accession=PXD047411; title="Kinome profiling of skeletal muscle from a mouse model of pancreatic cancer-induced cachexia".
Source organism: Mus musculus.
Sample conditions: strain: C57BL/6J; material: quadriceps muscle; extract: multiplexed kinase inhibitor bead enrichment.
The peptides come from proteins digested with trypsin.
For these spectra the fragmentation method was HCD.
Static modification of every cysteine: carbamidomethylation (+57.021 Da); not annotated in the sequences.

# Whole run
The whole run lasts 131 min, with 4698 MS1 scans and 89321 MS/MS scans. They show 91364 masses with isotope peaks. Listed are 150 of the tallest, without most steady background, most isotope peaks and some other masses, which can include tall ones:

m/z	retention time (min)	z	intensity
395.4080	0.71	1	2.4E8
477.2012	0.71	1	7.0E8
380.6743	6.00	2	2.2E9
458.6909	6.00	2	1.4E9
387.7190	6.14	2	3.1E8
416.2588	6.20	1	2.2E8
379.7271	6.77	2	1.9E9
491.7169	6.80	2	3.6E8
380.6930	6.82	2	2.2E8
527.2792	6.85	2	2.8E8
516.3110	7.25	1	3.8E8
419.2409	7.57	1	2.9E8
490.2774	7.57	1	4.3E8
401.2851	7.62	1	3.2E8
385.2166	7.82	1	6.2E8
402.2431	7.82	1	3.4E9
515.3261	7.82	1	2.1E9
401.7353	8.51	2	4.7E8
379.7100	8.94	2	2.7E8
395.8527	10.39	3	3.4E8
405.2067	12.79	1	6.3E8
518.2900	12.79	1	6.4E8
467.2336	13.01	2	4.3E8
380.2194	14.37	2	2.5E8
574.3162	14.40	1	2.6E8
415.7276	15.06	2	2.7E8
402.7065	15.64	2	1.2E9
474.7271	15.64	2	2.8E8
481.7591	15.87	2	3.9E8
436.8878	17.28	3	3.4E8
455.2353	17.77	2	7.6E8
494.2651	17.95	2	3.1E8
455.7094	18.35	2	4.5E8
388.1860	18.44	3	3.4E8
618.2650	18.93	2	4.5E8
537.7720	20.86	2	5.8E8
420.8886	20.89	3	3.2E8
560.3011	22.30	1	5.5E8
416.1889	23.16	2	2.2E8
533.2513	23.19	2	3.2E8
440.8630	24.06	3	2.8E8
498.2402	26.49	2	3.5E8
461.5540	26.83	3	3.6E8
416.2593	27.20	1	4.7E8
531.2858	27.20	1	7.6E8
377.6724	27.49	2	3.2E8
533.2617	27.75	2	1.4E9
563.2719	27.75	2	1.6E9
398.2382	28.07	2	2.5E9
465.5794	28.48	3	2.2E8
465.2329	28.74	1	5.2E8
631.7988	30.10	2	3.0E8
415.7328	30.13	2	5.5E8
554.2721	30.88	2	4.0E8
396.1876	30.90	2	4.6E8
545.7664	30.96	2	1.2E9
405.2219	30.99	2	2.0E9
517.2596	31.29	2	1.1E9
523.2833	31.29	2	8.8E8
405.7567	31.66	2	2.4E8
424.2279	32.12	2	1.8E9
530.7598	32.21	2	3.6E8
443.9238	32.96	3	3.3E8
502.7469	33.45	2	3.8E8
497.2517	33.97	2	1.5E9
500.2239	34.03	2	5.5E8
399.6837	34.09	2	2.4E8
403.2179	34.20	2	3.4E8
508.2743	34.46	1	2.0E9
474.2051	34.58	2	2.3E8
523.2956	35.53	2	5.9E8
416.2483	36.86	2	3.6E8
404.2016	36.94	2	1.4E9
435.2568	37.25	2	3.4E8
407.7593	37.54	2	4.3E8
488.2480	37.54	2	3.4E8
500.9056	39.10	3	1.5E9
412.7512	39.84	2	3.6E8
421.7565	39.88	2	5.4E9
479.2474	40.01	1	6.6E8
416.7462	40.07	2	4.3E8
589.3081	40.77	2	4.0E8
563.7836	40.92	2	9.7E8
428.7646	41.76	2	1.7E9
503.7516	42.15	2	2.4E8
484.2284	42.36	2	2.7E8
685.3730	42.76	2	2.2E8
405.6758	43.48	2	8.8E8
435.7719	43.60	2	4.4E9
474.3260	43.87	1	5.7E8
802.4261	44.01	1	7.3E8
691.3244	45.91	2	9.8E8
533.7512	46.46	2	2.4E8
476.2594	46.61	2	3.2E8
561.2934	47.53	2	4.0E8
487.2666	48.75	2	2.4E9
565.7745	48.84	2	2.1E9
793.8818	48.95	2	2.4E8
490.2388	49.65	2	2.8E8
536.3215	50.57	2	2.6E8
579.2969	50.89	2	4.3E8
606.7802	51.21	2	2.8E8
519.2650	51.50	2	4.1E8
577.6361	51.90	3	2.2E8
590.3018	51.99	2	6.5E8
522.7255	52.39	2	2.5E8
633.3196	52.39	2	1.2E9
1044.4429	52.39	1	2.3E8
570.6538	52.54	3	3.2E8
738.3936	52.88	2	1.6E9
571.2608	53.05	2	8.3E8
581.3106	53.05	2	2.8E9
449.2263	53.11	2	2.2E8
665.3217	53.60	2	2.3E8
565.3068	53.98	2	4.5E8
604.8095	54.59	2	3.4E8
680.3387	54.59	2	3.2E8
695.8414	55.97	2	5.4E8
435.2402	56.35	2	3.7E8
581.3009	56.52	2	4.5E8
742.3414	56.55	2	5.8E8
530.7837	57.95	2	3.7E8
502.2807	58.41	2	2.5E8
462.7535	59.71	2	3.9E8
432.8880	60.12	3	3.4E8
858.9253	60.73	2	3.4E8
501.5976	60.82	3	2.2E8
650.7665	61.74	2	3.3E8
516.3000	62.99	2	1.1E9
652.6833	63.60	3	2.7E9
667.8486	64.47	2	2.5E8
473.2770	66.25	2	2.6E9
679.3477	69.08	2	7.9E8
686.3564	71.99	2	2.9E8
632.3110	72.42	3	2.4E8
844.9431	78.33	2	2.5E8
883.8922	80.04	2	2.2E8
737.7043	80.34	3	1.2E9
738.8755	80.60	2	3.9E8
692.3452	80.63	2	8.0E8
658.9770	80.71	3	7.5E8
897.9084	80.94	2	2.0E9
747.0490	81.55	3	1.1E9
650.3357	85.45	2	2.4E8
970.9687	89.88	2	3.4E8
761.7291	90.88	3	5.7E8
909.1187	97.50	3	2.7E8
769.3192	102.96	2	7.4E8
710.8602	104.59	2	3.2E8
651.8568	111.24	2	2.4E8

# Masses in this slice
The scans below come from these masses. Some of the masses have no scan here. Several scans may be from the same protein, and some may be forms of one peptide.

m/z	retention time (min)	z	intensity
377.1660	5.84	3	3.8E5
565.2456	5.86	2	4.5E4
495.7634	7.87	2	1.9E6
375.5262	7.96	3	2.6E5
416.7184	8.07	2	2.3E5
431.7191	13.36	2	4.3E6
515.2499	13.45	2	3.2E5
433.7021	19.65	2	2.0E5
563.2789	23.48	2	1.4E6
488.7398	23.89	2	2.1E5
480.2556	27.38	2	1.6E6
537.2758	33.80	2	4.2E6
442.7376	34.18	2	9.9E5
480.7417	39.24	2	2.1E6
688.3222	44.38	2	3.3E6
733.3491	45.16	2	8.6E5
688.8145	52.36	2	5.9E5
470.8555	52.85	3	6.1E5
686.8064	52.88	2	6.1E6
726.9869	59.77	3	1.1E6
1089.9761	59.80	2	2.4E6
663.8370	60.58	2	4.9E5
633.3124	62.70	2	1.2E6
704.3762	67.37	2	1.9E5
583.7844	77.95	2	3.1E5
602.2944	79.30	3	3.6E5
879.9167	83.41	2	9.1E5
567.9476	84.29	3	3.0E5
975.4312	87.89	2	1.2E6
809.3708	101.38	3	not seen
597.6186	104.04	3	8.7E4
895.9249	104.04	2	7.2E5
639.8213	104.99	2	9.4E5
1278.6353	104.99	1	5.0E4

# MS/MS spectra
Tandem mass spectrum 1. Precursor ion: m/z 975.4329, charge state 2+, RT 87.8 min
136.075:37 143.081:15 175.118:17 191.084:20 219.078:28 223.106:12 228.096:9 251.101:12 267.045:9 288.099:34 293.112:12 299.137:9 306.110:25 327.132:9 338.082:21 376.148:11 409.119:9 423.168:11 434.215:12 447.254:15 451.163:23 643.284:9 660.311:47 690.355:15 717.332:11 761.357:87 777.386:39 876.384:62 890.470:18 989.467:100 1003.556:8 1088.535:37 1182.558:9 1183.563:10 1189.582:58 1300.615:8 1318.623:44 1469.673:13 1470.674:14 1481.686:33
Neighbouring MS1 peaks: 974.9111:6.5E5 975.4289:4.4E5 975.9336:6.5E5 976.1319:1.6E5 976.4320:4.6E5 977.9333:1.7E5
Match: SMSYYETVLDTPEMQR (99%)
Annotated peaks: 175.118 [y1] | 434.215 [y3] | 660.311 [y5] | 761.357 [y6] | 876.384 [y7] | 989.467 [y8] | 1088.535 [y9] | 1189.582 [y10] | 1318.623 [y11] | 1481.686 [y12] | 219.078 [b2] | 306.110 [b3] | 643.284 [y5-NH3] | 1300.615 [y11-H2O] | 288.099 [b3-H2O] | 451.163 [b4-H2O] | 191.084 [a2] | 223.106 [SY-CO internal] | 251.101 [SY internal] | 293.112 [YE internal] | 299.137 [YY-CO internal] | 327.132 [YY internal] | 136.075 [immonium Y]

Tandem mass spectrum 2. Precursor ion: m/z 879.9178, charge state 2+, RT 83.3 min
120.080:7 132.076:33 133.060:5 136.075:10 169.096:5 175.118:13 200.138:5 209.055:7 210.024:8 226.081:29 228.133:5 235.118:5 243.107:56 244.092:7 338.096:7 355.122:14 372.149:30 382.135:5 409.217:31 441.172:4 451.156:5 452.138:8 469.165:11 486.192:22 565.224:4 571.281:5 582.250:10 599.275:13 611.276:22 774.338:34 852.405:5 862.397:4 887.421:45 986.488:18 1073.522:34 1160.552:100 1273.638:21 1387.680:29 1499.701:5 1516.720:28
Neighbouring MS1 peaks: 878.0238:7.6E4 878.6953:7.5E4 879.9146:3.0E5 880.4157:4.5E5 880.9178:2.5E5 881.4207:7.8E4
Match: NQENISSVLYSDSFR (99%)
Annotated peaks: 175.118 [y1] | 409.217 [y3] | 611.276 [y5] | 774.338 [y6] | 887.421 [y7] | 986.488 [y8] | 1073.522 [y9] | 1160.552 [y10] | 1273.638 [y11] | 1387.680 [y12] | 1516.720 [y13] | 243.107 [b2] | 372.149 [b3] | 486.192 [b4] | 599.275 [b5] | 1499.701 [y13-NH3] | 226.081 [b2-NH3] | 355.122 [b3-NH3] | 469.165 [b4-NH3] | 582.250 [b5-NH3] | 571.281 [a5] | 200.138 [NI-CO internal] | 228.133 [NI internal] | 244.092 [EN internal] | 120.080 [immonium F] | 136.075 [immonium Y]

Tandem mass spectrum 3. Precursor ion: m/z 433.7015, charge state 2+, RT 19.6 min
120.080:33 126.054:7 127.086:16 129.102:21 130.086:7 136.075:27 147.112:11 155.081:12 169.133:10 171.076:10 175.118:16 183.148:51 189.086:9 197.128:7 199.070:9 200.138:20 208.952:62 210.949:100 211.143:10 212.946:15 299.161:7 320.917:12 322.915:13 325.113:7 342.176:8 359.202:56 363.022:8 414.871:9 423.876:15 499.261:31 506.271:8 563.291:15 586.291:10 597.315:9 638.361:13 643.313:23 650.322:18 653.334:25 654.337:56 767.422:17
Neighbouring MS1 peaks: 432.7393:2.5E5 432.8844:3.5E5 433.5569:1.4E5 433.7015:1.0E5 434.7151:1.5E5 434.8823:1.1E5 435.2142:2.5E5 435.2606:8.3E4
Match: ESSGFPSR (99%)
Annotated peaks: 175.118 [y1] | 359.202 [y3] | 506.271 [y4] | 563.291 [y5] | 650.322 [y6] | 342.176 [y3-NH3] | 199.070 [b2-H2O] | 189.086 [a2] | 120.080 [immonium F]

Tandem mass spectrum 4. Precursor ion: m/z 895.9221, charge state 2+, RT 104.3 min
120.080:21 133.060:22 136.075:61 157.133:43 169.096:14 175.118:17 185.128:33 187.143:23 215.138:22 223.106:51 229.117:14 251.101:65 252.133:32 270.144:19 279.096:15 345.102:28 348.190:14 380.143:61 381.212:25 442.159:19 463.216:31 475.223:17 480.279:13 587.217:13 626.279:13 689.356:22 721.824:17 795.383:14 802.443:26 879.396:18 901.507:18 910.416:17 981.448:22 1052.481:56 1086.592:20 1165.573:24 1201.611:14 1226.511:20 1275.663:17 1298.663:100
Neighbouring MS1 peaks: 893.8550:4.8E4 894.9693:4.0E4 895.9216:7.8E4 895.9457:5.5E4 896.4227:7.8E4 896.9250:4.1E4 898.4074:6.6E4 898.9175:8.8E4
Match: AIYDYIAADADEVSFK (99%)
Annotated peaks: 381.212 [y3] | 480.279 [y4] | 795.383 [y7] | 910.416 [y8] | 981.448 [y9] | 1052.481 [y10] | 1165.573 [y11] | 185.128 [b2] | 348.190 [b3] | 463.216 [b4] | 626.279 [b5] | 157.133 [a2] | 442.159 [YDY internal] | 120.080 [immonium F] | 136.075 [immonium Y]

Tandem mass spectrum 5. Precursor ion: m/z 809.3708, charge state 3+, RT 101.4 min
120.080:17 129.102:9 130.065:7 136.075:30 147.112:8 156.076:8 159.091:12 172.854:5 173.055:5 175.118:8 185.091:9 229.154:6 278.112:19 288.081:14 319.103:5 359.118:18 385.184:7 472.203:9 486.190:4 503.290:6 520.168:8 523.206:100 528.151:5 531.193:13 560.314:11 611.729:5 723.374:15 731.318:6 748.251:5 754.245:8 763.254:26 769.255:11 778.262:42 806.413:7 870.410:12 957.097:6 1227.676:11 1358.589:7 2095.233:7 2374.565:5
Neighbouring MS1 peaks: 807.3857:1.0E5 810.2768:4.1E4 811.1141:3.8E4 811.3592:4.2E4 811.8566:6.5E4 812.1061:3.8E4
Match: DGDAIVNAQAIDEGWM[Oxidation]YGTVQR selected as M+1 (85%); something else (15%)
Annotated peaks: 175.118 [y1] | 503.290 [y4] | 560.314 [y5] | 723.374 [y6] | 870.410 [y7] | 173.055 [b2] | 288.081 [b3] | 359.118 [b4] | 472.203 [b5] | 806.413 [y7-CH4SO] | 385.184 [NAQA internal] | 136.075 [immonium Y] | 159.091 [immonium W]

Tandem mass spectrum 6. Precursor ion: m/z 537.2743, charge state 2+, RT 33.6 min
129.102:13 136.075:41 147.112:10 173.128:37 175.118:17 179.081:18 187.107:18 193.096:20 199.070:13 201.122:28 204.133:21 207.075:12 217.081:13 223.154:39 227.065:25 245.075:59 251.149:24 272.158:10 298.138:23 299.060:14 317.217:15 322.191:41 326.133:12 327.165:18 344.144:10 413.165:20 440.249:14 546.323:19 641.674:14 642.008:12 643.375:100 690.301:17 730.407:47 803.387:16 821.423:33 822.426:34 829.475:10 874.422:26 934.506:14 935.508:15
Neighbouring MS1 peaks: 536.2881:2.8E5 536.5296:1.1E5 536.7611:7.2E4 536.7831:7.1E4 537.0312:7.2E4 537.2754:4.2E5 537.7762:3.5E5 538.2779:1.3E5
Match: EDVSPGTAIGK (99%)
Annotated peaks: 147.112 [y1] | 204.133 [y2] | 317.217 [y3] | 546.323 [y6] | 643.375 [y7] | 322.191 [y7++] | 730.407 [y8] | 829.475 [y9] | 245.075 [b2] | 344.144 [b3] | 129.102 [y1-H2O] | 187.107 [y2-NH3] | 227.065 [b2-H2O] | 326.133 [b3-H2O] | 413.165 [b4-H2O] | 217.081 [a2] | 327.165 [PGTA internal] | 440.249 [PGTAI internal]

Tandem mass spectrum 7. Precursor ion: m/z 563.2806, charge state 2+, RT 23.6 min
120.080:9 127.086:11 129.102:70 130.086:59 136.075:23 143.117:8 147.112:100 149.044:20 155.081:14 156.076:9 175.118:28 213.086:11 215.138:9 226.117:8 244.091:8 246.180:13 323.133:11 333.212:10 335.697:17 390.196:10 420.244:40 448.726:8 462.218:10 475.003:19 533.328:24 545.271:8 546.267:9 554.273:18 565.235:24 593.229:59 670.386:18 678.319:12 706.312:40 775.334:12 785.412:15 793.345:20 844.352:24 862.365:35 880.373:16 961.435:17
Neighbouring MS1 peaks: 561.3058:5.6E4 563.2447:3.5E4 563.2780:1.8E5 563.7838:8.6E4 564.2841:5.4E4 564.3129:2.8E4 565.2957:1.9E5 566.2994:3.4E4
Match: [Gln->pyro-Glu]-QTQDHISSVK (99%)
Annotated peaks: 147.112 [y1] | 246.180 [y2] | 333.212 [y3] | 420.244 [y4] | 533.328 [y5] | 670.386 [y6] | 335.697 [y6++] | 785.412 [y7] | 213.086 [b2] | 593.229 [b5] | 706.312 [b6] | 793.345 [b7] | 880.373 [b8] | 129.102 [y1-H2O] | 130.086 [y1-NH3] | 448.726 [y8-NH3++] | 323.133 [b3-H2O] | 775.334 [b7-H2O] | 862.365 [b8-H2O] | 961.435 [b9-H2O] | 565.235 [a5] | 678.319 [a6] | 554.273 [p-H2O++] | 244.091 [QD internal]

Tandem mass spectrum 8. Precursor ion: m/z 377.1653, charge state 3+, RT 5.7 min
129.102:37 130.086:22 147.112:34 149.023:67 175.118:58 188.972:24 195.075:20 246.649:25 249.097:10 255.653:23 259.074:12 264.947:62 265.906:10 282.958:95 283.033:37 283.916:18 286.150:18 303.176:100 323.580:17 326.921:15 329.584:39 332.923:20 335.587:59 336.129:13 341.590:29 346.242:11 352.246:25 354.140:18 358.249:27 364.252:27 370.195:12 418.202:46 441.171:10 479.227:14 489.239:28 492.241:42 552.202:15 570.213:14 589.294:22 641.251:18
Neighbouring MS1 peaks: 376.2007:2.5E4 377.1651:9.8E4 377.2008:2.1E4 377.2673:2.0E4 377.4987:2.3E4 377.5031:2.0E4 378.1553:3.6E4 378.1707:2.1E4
Match: SEHSEAADQR (99%)
Annotated peaks: 175.118 [y1] | 303.176 [y2] | 418.202 [y3] | 489.239 [y4] | 354.140 [b3] | 441.171 [b4] | 570.213 [b5] | 641.251 [b6] | 286.150 [y2-NH3] | 336.129 [b3-H2O] | 552.202 [b5-H2O]

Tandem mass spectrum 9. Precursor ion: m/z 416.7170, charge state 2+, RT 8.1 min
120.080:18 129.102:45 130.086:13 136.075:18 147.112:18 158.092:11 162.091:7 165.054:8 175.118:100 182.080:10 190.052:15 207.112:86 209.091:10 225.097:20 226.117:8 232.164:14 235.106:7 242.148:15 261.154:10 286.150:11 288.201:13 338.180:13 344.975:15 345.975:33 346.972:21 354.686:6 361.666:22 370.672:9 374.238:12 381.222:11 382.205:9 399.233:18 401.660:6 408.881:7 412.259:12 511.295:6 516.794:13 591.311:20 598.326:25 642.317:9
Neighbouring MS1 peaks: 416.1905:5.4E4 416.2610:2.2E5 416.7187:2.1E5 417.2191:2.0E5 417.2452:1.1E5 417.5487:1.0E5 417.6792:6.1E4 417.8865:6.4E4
Match: SFHSLNK (95%)
Annotated peaks: 147.112 [y1] | 261.154 [y2] | 374.238 [y3] | 598.326 [y5] | 235.106 [b2] | 129.102 [y1-H2O] | 130.086 [y1-NH3] | 207.112 [a2] | 338.180 [HSL internal] | 120.080 [immonium F]

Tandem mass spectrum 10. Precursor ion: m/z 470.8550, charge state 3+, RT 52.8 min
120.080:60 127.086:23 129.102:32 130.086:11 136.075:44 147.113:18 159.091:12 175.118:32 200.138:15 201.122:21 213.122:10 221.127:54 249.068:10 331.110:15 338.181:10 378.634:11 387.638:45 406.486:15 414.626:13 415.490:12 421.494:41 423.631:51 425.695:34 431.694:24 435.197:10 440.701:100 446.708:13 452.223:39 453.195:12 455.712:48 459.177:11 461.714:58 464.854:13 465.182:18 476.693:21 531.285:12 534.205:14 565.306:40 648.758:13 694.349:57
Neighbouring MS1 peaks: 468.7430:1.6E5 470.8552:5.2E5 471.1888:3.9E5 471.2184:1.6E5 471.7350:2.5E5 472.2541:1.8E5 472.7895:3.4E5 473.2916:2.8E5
Match: NTQDFSDINYR plus a calcium ion in place of two protons (+37.947 Da), site not determined (90%)
Annotated peaks: 175.118 [y1] | 338.181 [y2] | 452.223 [y3] | 565.306 [y4] | 476.693 [y7++] | 534.205 [y8++] | 648.758 [y10++] | 459.177 [b4] | 435.197 [y3-NH3] | 464.854 [p-H2O+++] | 465.182 [p-NH3+++] | 120.080 [immonium F] | 136.075 [immonium Y]

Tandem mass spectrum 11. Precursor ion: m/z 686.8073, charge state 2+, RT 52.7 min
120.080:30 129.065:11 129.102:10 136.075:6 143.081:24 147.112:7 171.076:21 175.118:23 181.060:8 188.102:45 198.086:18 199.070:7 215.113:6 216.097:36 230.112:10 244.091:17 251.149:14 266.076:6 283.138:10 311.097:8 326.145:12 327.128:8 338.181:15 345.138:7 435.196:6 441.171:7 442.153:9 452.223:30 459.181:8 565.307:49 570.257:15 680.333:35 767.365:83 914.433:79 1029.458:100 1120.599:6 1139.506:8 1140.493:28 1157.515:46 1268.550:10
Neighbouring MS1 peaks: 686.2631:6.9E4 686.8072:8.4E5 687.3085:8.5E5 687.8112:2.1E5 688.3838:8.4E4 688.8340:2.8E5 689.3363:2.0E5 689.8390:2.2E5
Compared with scan 10, this peptide measures about 37.94 Da lighter. Recurring here: scan 10's b4, y1, y2, y3 and y4.
Match: NTQDFSDINYR (99%)
Annotated peaks: 175.118 [y1] | 338.181 [y2] | 452.223 [y3] | 565.307 [y4] | 680.333 [y5] | 767.365 [y6] | 914.433 [y7] | 1029.458 [y8] | 1157.515 [y9] | 216.097 [b2] | 459.181 [b4] | 435.196 [y3-NH3] | 1139.506 [y9-H2O] | 1140.493 [y9-NH3] | 570.257 [y9-H2O++] | 198.086 [b2-H2O] | 199.070 [b2-NH3] | 326.145 [b3-H2O] | 327.128 [b3-NH3] | 441.171 [b4-H2O] | 442.153 [b4-NH3] | 188.102 [a2] | 230.112 [TQ internal] | 244.091 [QD internal] | 345.138 [TQD internal] | 120.080 [immonium F] | 136.075 [immonium Y]

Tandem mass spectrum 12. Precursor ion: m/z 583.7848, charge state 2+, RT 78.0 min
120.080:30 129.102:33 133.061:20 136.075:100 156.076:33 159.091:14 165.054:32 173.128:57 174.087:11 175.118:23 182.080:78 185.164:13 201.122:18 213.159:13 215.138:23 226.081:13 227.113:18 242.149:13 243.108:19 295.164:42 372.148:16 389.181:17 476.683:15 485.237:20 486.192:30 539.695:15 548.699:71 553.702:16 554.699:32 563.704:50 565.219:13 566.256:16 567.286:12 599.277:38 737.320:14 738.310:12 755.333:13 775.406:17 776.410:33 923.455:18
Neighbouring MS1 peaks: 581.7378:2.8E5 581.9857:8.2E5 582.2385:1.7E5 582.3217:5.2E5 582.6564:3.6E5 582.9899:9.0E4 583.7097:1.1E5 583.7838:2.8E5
Match: NQENISSVLY (50%); NQENLSSVLY (50%)
The sequence fits with Ile and with Leu.
Annotated peaks (top candidate): 182.080 [y1] | 295.164 [y2] | 243.108 [b2] | 372.148 [b3] | 486.192 [b4] | 599.277 [b5] | 226.081 [b2-NH3] | 755.333 [b7-H2O] | 136.075 [immonium Y]

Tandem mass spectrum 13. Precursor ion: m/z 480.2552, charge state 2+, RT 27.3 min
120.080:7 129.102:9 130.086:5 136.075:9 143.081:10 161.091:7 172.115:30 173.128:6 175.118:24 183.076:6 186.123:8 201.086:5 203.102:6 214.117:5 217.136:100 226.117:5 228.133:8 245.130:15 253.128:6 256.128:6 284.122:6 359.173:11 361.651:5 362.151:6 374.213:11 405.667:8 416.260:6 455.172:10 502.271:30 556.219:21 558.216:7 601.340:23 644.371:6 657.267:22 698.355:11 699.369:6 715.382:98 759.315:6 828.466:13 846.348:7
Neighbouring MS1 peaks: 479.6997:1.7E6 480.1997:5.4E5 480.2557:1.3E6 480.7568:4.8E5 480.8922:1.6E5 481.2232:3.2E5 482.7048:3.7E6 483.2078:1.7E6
Match: MINVQAQR (99%)
Annotated peaks: 175.118 [y1] | 374.213 [y3] | 502.271 [y4] | 601.340 [y5] | 715.382 [y6] | 828.466 [y7] | 245.130 [b2] | 359.173 [b3] | 698.355 [y6-NH3] | 217.136 [a2] | 186.123 [NV-CO internal] | 214.117 [NV internal] | 228.133 [IN internal]

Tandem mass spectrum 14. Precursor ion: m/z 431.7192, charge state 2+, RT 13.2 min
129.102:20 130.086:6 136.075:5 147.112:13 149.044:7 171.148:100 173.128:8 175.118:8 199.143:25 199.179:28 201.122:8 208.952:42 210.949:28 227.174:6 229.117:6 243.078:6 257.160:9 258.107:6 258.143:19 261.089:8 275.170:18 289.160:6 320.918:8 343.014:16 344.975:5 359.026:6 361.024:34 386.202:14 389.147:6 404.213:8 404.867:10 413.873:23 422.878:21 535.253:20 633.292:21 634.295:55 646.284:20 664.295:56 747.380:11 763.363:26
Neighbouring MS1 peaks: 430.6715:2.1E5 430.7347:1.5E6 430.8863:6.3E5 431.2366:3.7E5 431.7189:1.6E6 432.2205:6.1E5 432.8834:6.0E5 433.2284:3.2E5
Match: VVEMEQK (99%)
Annotated peaks: 147.112 [y1] | 275.170 [y2] | 404.213 [y3] | 535.253 [y4] | 664.295 [y5] | 763.363 [y6] | 199.143 [b2] | 129.102 [y1-H2O] | 130.086 [y1-NH3] | 257.160 [y2-H2O] | 258.143 [y2-NH3] | 386.202 [y3-H2O] | 646.284 [y5-H2O] | 171.148 [a2] | 201.122 [VE-CO internal] | 229.117 [VE internal] | 243.078 [EM-H2O internal] | 258.107 [EQ internal] | 261.089 [EM internal] | 389.147 [MEQ internal]

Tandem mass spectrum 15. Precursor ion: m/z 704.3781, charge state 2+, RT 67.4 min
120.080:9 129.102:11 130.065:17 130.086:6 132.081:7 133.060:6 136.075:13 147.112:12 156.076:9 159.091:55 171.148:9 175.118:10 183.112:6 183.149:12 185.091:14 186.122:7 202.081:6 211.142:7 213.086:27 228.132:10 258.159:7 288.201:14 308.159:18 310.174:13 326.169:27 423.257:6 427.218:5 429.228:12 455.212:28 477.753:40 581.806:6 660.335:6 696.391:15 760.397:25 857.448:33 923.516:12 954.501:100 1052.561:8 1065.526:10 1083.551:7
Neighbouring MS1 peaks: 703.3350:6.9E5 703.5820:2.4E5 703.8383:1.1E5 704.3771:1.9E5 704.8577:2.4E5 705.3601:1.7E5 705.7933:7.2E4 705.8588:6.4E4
Match: LNQENLSSVLYK (99%)
Annotated peaks: 147.112 [y1] | 310.174 [y2] | 423.257 [y3] | 696.391 [y6] | 923.516 [y8] | 1052.561 [y9] | 228.132 [b2] | 129.102 [y1-H2O] | 130.086 [y1-NH3] | 581.806 [y10-H2O++] | 136.075 [immonium Y]
Probably co-isolated: DPIEPPGPPTNFK/2 at m/z 704.86, with 213.086 [b2] | 326.169 [b3] | 455.212 [b4] | 760.397 [y7] | 857.448 [y8] | 954.501 [y9]

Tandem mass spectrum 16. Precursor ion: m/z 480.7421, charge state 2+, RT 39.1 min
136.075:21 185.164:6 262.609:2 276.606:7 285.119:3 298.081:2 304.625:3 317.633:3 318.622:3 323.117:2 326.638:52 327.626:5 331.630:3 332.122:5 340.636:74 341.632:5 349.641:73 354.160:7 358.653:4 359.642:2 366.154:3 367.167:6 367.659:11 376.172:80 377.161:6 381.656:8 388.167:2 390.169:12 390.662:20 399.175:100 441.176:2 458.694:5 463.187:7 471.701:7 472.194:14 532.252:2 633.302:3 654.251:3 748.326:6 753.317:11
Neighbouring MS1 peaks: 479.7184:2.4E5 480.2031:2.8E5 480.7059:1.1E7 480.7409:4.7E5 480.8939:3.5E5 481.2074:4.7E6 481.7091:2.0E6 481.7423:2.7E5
Match: VLDTPEMR (65%); something else (35%)
Annotated peaks: 532.252 [y4] | 633.302 [y5] | 748.326 [y6] | 366.154 [y6-NH3++] | 185.164 [a2]

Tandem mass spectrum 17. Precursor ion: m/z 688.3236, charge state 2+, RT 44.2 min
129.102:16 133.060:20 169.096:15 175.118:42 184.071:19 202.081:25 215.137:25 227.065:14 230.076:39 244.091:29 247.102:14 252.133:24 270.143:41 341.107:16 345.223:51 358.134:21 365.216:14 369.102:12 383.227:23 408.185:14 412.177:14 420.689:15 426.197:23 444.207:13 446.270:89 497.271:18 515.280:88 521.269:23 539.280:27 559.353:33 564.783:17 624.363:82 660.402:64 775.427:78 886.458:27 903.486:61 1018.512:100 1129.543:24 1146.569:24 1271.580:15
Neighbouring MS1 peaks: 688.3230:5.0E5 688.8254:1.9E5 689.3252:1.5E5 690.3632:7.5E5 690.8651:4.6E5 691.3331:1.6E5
Match: NDQDQDTITGLR (99%)
Annotated peaks: 175.118 [y1] | 345.223 [y3] | 446.270 [y4] | 559.353 [y5] | 660.402 [y6] | 775.427 [y7] | 903.486 [y8] | 1018.512 [y9] | 1146.569 [y10] | 230.076 [b2] | 358.134 [b3] | 886.458 [y8-NH3] | 1129.543 [y10-NH3] | 564.783 [y10-H2O++] | 341.107 [b3-NH3] | 202.081 [a2] | 215.137 [TI internal] | 244.091 [DQ internal]

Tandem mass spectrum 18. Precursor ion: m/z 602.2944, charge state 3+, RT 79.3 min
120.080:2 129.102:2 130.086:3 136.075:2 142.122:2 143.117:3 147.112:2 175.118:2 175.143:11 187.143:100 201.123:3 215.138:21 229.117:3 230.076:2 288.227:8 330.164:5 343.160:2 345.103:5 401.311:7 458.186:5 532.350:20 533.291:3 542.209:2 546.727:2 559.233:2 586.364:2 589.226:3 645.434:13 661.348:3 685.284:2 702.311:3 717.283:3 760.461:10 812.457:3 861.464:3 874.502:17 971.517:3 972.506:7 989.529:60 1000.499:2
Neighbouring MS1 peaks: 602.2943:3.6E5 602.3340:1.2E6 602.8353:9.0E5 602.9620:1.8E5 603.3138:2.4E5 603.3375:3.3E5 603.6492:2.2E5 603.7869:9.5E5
Match: QAEMEGAVQSIQGELSK (90%)
Annotated peaks: 147.112 [y1] | 533.291 [y5] | 661.348 [y6] | 861.464 [y8] | 989.529 [y9] | 589.226 [b5] | 717.283 [b7] | 129.102 [y1-H2O] | 130.086 [y1-NH3] | 971.517 [y9-H2O] | 972.506 [y9-NH3] | 330.164 [ELS internal]

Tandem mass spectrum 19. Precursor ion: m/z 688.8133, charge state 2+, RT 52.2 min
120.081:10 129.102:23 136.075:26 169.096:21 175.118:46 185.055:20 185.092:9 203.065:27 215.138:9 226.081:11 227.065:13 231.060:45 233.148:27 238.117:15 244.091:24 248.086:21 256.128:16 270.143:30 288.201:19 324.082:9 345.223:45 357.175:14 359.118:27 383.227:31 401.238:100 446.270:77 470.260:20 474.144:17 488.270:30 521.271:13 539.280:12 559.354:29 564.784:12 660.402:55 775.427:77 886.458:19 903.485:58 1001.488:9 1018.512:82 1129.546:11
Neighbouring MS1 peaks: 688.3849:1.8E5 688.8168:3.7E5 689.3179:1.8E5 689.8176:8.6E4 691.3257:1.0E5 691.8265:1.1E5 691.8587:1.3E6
Compared with scan 17, the neutral mass is about 0.98 Da heavier. The peaks in common include that scan's y1, y3, y4, y5, y6, y7, y8 and y9. Moved by the same mass: scan 17's b2 to 231.060, b3 to 359.118.
Match: N[Deamidated]DQDQDTITGLR (98%)
Annotated peaks: 175.118 [y1] | 288.201 [y2] | 345.223 [y3] | 446.270 [y4] | 559.354 [y5] | 660.402 [y6] | 775.427 [y7] | 903.485 [y8] | 1018.512 [y9] | 231.060 [b2] | 359.118 [b3] | 474.144 [b4] | 886.458 [y8-NH3] | 1001.488 [y9-NH3] | 1129.546 [y10-NH3] | 564.784 [y10-H2O++] | 203.065 [a2] | 215.138 [TI internal] | 244.091 [DQ internal]

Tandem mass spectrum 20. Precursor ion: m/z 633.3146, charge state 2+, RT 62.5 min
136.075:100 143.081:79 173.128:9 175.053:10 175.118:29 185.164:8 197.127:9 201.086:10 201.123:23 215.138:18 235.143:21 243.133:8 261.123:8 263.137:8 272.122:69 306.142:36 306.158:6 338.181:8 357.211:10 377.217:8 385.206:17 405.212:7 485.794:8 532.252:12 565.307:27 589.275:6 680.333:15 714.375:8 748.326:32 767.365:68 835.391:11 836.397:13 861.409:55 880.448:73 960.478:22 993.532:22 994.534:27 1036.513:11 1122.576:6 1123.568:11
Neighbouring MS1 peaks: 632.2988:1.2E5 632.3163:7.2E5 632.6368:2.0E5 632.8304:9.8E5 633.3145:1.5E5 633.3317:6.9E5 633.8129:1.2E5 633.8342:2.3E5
Match: AAYVLDTPEMR (99%)
Annotated peaks: 175.118 [y1] | 306.158 [y2] | 532.252 [y4] | 748.326 [y6] | 861.409 [y7] | 143.081 [b2] | 306.142 [b3] | 405.212 [b4] | 589.275 [y10-NH3++] | 377.217 [a4] | 235.143 [YV-CO internal] | 263.137 [YV internal] | 136.075 [immonium Y]
Probably co-isolated: AAEILSDNIYR/2 at m/z 632.83, with 272.122 [b3] | 338.181 [y2] | 385.206 [b4] | 565.307 [y4] | 680.333 [y5] | 767.365 [y6] | 880.448 [y7] | 993.532 [y8] | 1122.576 [y9]

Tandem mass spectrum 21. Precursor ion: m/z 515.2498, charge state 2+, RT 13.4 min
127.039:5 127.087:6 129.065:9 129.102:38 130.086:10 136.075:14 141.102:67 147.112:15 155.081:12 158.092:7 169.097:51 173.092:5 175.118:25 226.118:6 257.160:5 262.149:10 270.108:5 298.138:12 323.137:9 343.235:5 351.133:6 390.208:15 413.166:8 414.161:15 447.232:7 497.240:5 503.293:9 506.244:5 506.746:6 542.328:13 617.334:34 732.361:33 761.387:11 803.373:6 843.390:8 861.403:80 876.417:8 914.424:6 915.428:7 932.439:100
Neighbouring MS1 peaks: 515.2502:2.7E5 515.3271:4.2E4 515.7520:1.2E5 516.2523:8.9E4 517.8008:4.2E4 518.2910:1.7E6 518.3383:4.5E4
Match: PAEDNIQSR (99%)
Annotated peaks: 175.118 [y1] | 262.149 [y2] | 390.208 [y3] | 503.293 [y4] | 617.334 [y5] | 732.361 [y6] | 861.403 [y7] | 932.439 [y8] | 169.097 [b2] | 298.138 [b3] | 413.166 [b4] | 158.092 [y1-NH3] | 843.390 [y7-H2O] | 914.424 [y8-H2O] | 141.102 [a2] | 506.244 [p-H2O++] | 506.746 [p-H2O++ isotope]

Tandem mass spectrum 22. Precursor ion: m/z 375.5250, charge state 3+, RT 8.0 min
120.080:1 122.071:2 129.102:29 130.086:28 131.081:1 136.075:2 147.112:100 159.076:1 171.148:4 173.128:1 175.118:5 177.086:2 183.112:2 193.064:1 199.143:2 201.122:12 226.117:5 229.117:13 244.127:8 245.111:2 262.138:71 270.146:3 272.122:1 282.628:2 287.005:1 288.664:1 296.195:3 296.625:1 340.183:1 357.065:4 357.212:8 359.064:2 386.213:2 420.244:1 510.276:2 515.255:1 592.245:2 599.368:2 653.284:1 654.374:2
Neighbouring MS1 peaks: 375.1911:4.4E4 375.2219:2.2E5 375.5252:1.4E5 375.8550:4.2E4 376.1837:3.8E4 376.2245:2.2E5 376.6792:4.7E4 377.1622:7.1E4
Match: not identified

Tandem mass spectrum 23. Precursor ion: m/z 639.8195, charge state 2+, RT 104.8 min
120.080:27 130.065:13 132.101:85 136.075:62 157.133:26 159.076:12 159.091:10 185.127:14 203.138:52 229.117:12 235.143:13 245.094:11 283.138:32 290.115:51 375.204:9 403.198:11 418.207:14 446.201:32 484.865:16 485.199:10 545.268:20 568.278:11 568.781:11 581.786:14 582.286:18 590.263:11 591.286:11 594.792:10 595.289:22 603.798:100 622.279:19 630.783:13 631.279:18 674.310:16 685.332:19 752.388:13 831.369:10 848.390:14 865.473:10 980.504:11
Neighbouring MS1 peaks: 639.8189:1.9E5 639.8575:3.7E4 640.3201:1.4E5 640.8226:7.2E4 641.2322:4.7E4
Match: TGMLPANYVEAI (99%)
Annotated peaks: 132.101 [y1] | 203.138 [y2] | 159.076 [b2] | 290.115 [b3] | 403.198 [b4] | 685.332 [b7] | 848.390 [b8] | 185.127 [y2-H2O] | 831.369 [b8-NH3] | 375.204 [a4] | 283.138 [PAN internal] | 446.201 [PANY internal] | 545.268 [PANYV internal] | 674.310 [PANYVE internal] | 136.075 [immonium Y]

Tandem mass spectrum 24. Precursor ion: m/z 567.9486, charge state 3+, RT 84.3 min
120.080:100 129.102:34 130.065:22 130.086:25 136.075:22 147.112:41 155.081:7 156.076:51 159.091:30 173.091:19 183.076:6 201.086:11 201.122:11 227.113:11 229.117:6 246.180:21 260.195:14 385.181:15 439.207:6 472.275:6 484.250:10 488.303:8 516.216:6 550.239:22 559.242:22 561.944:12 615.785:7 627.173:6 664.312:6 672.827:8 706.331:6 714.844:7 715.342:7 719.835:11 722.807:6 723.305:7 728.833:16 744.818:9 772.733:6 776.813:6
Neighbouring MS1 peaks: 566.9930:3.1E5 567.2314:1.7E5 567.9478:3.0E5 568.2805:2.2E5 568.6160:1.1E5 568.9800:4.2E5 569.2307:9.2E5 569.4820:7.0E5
Match: EAIGQGTPIPDLPEVK with a potassium ion in place of a proton (+37.956 Da) (unlocalised) (40%); something else (60%)
Annotated peaks: 147.112 [y1] | 246.180 [y2] | 472.275 [y4] | 201.086 [b2] | 129.102 [y1-H2O] | 130.086 [y1-NH3] | 183.076 [b2-H2O] | 173.091 [a2] | 561.944 [p-H2O+++]

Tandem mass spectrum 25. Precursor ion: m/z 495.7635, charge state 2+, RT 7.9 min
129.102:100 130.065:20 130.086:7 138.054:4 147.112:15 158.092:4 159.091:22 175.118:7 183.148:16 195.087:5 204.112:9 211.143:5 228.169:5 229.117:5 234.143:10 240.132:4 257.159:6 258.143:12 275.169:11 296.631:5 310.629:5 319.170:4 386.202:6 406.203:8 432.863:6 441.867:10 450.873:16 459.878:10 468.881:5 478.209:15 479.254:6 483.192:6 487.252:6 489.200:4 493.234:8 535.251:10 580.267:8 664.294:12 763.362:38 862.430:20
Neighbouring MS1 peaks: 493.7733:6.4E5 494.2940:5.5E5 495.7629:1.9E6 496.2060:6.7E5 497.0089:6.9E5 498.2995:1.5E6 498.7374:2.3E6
Against scan 14, the neutral mass is about 128.09 Da heavier. The peaks in common include that scan's y1, y2, y4, y5 and y6.
Match: KVVEMEQK (99%)
Annotated peaks: 147.112 [y1] | 275.169 [y2] | 535.251 [y4] | 664.294 [y5] | 763.362 [y6] | 862.430 [y7] | 228.169 [b2] | 129.102 [y1-H2O] | 130.086 [y1-NH3] | 257.159 [y2-H2O] | 258.143 [y2-NH3] | 386.202 [y3-H2O] | 211.143 [b2-NH3] | 487.252 [p-NH3++] | 489.200 [VEME internal]
Probably co-isolated: HGSGSGHSSSYGQHGSGSGWSSSSGR/5 at m/z 496.21, with 175.118 [y1] | 195.087 [b2] | 319.170 [y3] | 406.203 [y4] | 483.192 [b6] | 493.234 [y5] | 580.267 [y6]

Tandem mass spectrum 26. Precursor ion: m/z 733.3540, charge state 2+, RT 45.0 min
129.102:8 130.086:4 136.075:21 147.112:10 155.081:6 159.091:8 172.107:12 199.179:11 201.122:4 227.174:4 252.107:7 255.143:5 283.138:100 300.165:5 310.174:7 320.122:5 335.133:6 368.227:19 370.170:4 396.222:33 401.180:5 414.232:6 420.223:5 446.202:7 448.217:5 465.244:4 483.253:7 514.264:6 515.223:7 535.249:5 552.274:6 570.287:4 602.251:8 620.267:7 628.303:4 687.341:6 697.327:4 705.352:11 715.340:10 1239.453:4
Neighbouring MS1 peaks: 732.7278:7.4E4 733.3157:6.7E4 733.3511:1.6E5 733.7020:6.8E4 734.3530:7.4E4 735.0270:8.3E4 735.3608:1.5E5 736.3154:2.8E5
Match: HNQENFSSVLYK (90%)
Annotated peaks: 147.112 [y1] | 310.174 [y2] | 252.107 [b2] | 129.102 [y1-H2O] | 130.086 [y1-NH3] | 136.075 [immonium Y]

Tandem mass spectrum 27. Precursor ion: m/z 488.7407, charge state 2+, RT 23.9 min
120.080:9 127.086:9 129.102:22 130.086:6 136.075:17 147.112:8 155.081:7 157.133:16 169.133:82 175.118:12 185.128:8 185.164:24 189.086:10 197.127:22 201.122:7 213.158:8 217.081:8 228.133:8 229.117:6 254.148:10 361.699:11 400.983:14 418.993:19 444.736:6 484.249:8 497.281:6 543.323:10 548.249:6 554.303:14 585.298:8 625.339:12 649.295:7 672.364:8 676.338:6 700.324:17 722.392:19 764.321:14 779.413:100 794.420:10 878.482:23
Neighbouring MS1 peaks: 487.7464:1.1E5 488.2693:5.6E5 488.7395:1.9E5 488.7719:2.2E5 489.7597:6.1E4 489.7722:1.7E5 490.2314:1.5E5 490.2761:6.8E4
Match: VLDTPEM[Oxidation]R (60%); VLDTP[Oxidation]EMR (20%); something else (20%)
Positional isomers that this scan does not fully resolve.
Annotated peaks (top candidate): 175.118 [y1] | 548.249 [y4] | 649.295 [y5] | 764.321 [y6] | 213.158 [b2] | 484.249 [y4-CH4SO] | 585.298 [y5-CH4SO] | 700.324 [y6-CH4SO] | 185.164 [a2]

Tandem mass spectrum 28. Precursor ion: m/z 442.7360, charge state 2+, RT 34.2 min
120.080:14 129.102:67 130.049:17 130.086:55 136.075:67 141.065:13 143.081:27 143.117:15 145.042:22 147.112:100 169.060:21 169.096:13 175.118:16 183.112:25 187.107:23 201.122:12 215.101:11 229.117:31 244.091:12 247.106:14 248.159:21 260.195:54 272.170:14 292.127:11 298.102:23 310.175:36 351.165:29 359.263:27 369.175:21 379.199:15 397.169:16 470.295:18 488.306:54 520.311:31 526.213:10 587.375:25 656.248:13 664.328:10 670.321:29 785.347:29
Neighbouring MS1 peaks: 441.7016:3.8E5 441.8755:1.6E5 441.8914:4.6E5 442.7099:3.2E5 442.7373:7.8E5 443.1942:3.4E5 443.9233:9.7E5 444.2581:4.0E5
Match: EGE[Dehydrated]VEVLK (45%); E[Dehydrated]GEVEVLK (40%)
Positional isomers that this scan does not fully resolve.
Annotated peaks (top candidate): 147.112 [y1] | 260.195 [y2] | 359.263 [y3] | 488.306 [y4] | 587.375 [y5] | 298.102 [b3] | 397.169 [b4] | 526.213 [b5] | 129.102 [y1-H2O] | 130.086 [y1-NH3] | 470.295 [y4-H2O] | 169.060 [b2-H2O] | 369.175 [a4]

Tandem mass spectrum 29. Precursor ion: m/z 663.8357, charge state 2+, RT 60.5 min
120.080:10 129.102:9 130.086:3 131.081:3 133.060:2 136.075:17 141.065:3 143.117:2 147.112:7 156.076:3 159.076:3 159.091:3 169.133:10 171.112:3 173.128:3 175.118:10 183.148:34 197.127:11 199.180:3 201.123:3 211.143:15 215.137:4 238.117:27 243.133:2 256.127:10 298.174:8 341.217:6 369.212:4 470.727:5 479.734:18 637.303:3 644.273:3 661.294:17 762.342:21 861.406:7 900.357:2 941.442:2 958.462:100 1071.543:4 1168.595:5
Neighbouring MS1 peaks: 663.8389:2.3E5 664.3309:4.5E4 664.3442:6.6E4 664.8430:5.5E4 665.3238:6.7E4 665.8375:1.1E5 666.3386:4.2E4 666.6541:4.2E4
Match: GTPLPVTPEMER (99%)
Annotated peaks: 175.118 [y1] | 661.294 [y5] | 762.342 [y6] | 861.406 [y7] | 958.462 [y8] | 479.734 [y8++] | 1071.543 [y9] | 1168.595 [y10] | 159.076 [b2] | 256.127 [b3] | 369.212 [b4] | 644.273 [y5-NH3] | 941.442 [y8-NH3] | 470.727 [y8-H2O++] | 141.065 [b2-H2O] | 238.117 [b3-H2O] | 131.081 [a2] | 341.217 [a4] | 169.133 [PV-CO internal] | 173.128 [VT-CO internal] | 183.148 [PL-CO internal] | 197.127 [PV internal] | 201.123 [VT internal] | 211.143 [PL internal] | 298.174 [PVT internal]

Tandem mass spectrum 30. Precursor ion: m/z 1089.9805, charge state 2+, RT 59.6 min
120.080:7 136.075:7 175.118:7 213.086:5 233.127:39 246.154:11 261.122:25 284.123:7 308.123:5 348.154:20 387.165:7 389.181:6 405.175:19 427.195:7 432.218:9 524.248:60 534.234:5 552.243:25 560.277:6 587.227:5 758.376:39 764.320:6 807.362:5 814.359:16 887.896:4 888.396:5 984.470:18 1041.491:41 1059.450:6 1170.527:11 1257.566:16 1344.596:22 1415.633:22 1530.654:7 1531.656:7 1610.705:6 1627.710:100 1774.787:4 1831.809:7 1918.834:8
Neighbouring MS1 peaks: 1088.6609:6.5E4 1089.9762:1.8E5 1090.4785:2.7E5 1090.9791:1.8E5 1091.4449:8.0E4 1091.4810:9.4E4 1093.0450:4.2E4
Match: PYSGFPDASSEGPEPTQGEAR (99%)
Annotated peaks: 175.118 [y1] | 246.154 [y2] | 432.218 [y4] | 560.277 [y5] | 758.376 [y7] | 984.470 [y9] | 1041.491 [y10] | 1170.527 [y11] | 1257.566 [y12] | 1344.596 [y13] | 1415.633 [y14] | 1530.654 [y15] | 1627.710 [y16] | 814.359 [y16++] | 1774.787 [y17] | 887.896 [y17++] | 1831.809 [y18] | 1918.834 [y19] | 261.122 [b2] | 348.154 [b3] | 405.175 [b4] | 552.243 [b5] | 764.320 [b7] | 387.165 [b4-H2O] | 534.234 [b5-H2O] | 233.127 [a2] | 524.248 [a5] | 213.086 [PD internal] | 284.123 [PDA internal] | 308.123 [YSG internal] | 389.181 [SGFP internal] | 587.227 [PDASSE internal] | 120.080 [immonium F] | 136.075 [immonium Y] | 888.396 [y17++ isotope] | 1531.656 [y15 isotope]

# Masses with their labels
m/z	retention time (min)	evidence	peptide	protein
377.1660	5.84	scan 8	SEHSEAADQR	Neb
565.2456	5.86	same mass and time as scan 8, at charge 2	SEHSEAADQR	Neb
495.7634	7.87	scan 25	KVVEMEQK	Neb
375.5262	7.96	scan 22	unknown	-
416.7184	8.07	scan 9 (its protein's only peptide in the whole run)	SFHSLNK	Frmd3 (rests on one peptide)
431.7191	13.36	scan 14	VVEMEQK	Neb
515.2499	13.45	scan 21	PAEDNIQSR	Neb
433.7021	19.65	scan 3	ESSGFPSR	Aloxe3
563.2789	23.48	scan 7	[Gln->pyro-Glu]-QTQDHISSVK	Neb
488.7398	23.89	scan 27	VLDTPEM[Oxidation]R (uncertain)	Neb, if the peptide is right
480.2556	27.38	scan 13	MINVQAQR	Neb
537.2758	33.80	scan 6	EDVSPGTAIGK	Neb
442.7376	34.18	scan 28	EGE[Dehydrated]VEVLK (site uncertain)	Cavin1
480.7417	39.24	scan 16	VLDTPEMR (uncertain)	Neb, if the peptide is right
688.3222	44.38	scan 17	NDQDQDTITGLR	Neb
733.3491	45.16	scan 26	HNQENFSSVLYK	Neb
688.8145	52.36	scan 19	N[Deamidated]DQDQDTITGLR	Neb
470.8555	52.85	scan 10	NTQDFSDINYR and a calcium ion in place of two protons (+37.947 Da), position not fixed by the fragments	Neb
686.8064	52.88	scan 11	NTQDFSDINYR	Neb
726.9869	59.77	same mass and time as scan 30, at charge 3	PYSGFPDASSEGPEPTQGEAR	Cavin1
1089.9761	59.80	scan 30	PYSGFPDASSEGPEPTQGEAR	Cavin1
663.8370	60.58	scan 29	GTPLPVTPEMER	Neb
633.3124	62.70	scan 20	AAYVLDTPEMR	Neb
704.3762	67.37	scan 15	LNQENLSSVLYK	Neb
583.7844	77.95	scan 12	NQENISSVLY (I or L uncertain)	Neb
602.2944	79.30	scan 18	QAEMEGAVQSIQGELSK	Cavin1
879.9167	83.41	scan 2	NQENISSVLYSDSFR	Neb
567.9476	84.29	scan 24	EAIGQGTPIPDLPEVK, carrying a potassium ion in place of a proton (+37.956 Da) at an undetermined site (only a guess)	Neb, if the peptide is right
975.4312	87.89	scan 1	SMSYYETVLDTPEMQR	Neb
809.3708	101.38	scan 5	DGDAIVNAQAIDEGWM[Oxidation]YGTVQR selected as M+1	Neb
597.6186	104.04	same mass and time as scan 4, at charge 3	AIYDYIAADADEVSFK	Neb
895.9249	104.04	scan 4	AIYDYIAADADEVSFK	Neb
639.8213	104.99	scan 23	TGMLPANYVEAI	Neb
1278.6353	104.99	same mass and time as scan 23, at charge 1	TGMLPANYVEAI	Neb

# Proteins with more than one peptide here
- Scans 1, 2, 4, 5, 6, 7, 8, 10, 11, 12, 13, 14, 15, 17, 19, 20, 21, 23, 25, 26 and 29: 19 peptides of Nebulin (Neb, A0A571BF46). These scans cover residues 6815-6830, 6880-6890, 6899-6908, 7009-7020, 7054-7065, 7085-7096, 7210-7224, 7231-7241, 7281-7291, 7296-7303, 7305-7316, 7330-7338, 7342-7349, 7370-7379, 7436-7473 and 7477-7488 of its 7488 residues. Scans 16, 24 and 27 may belong here too.
- Scans 18, 28 and 30: 3 peptides of Caveolae-associated protein 1 (Cavin1, O54724). These scans cover residues 12-32, 81-97 and 332-339 of its 392 residues.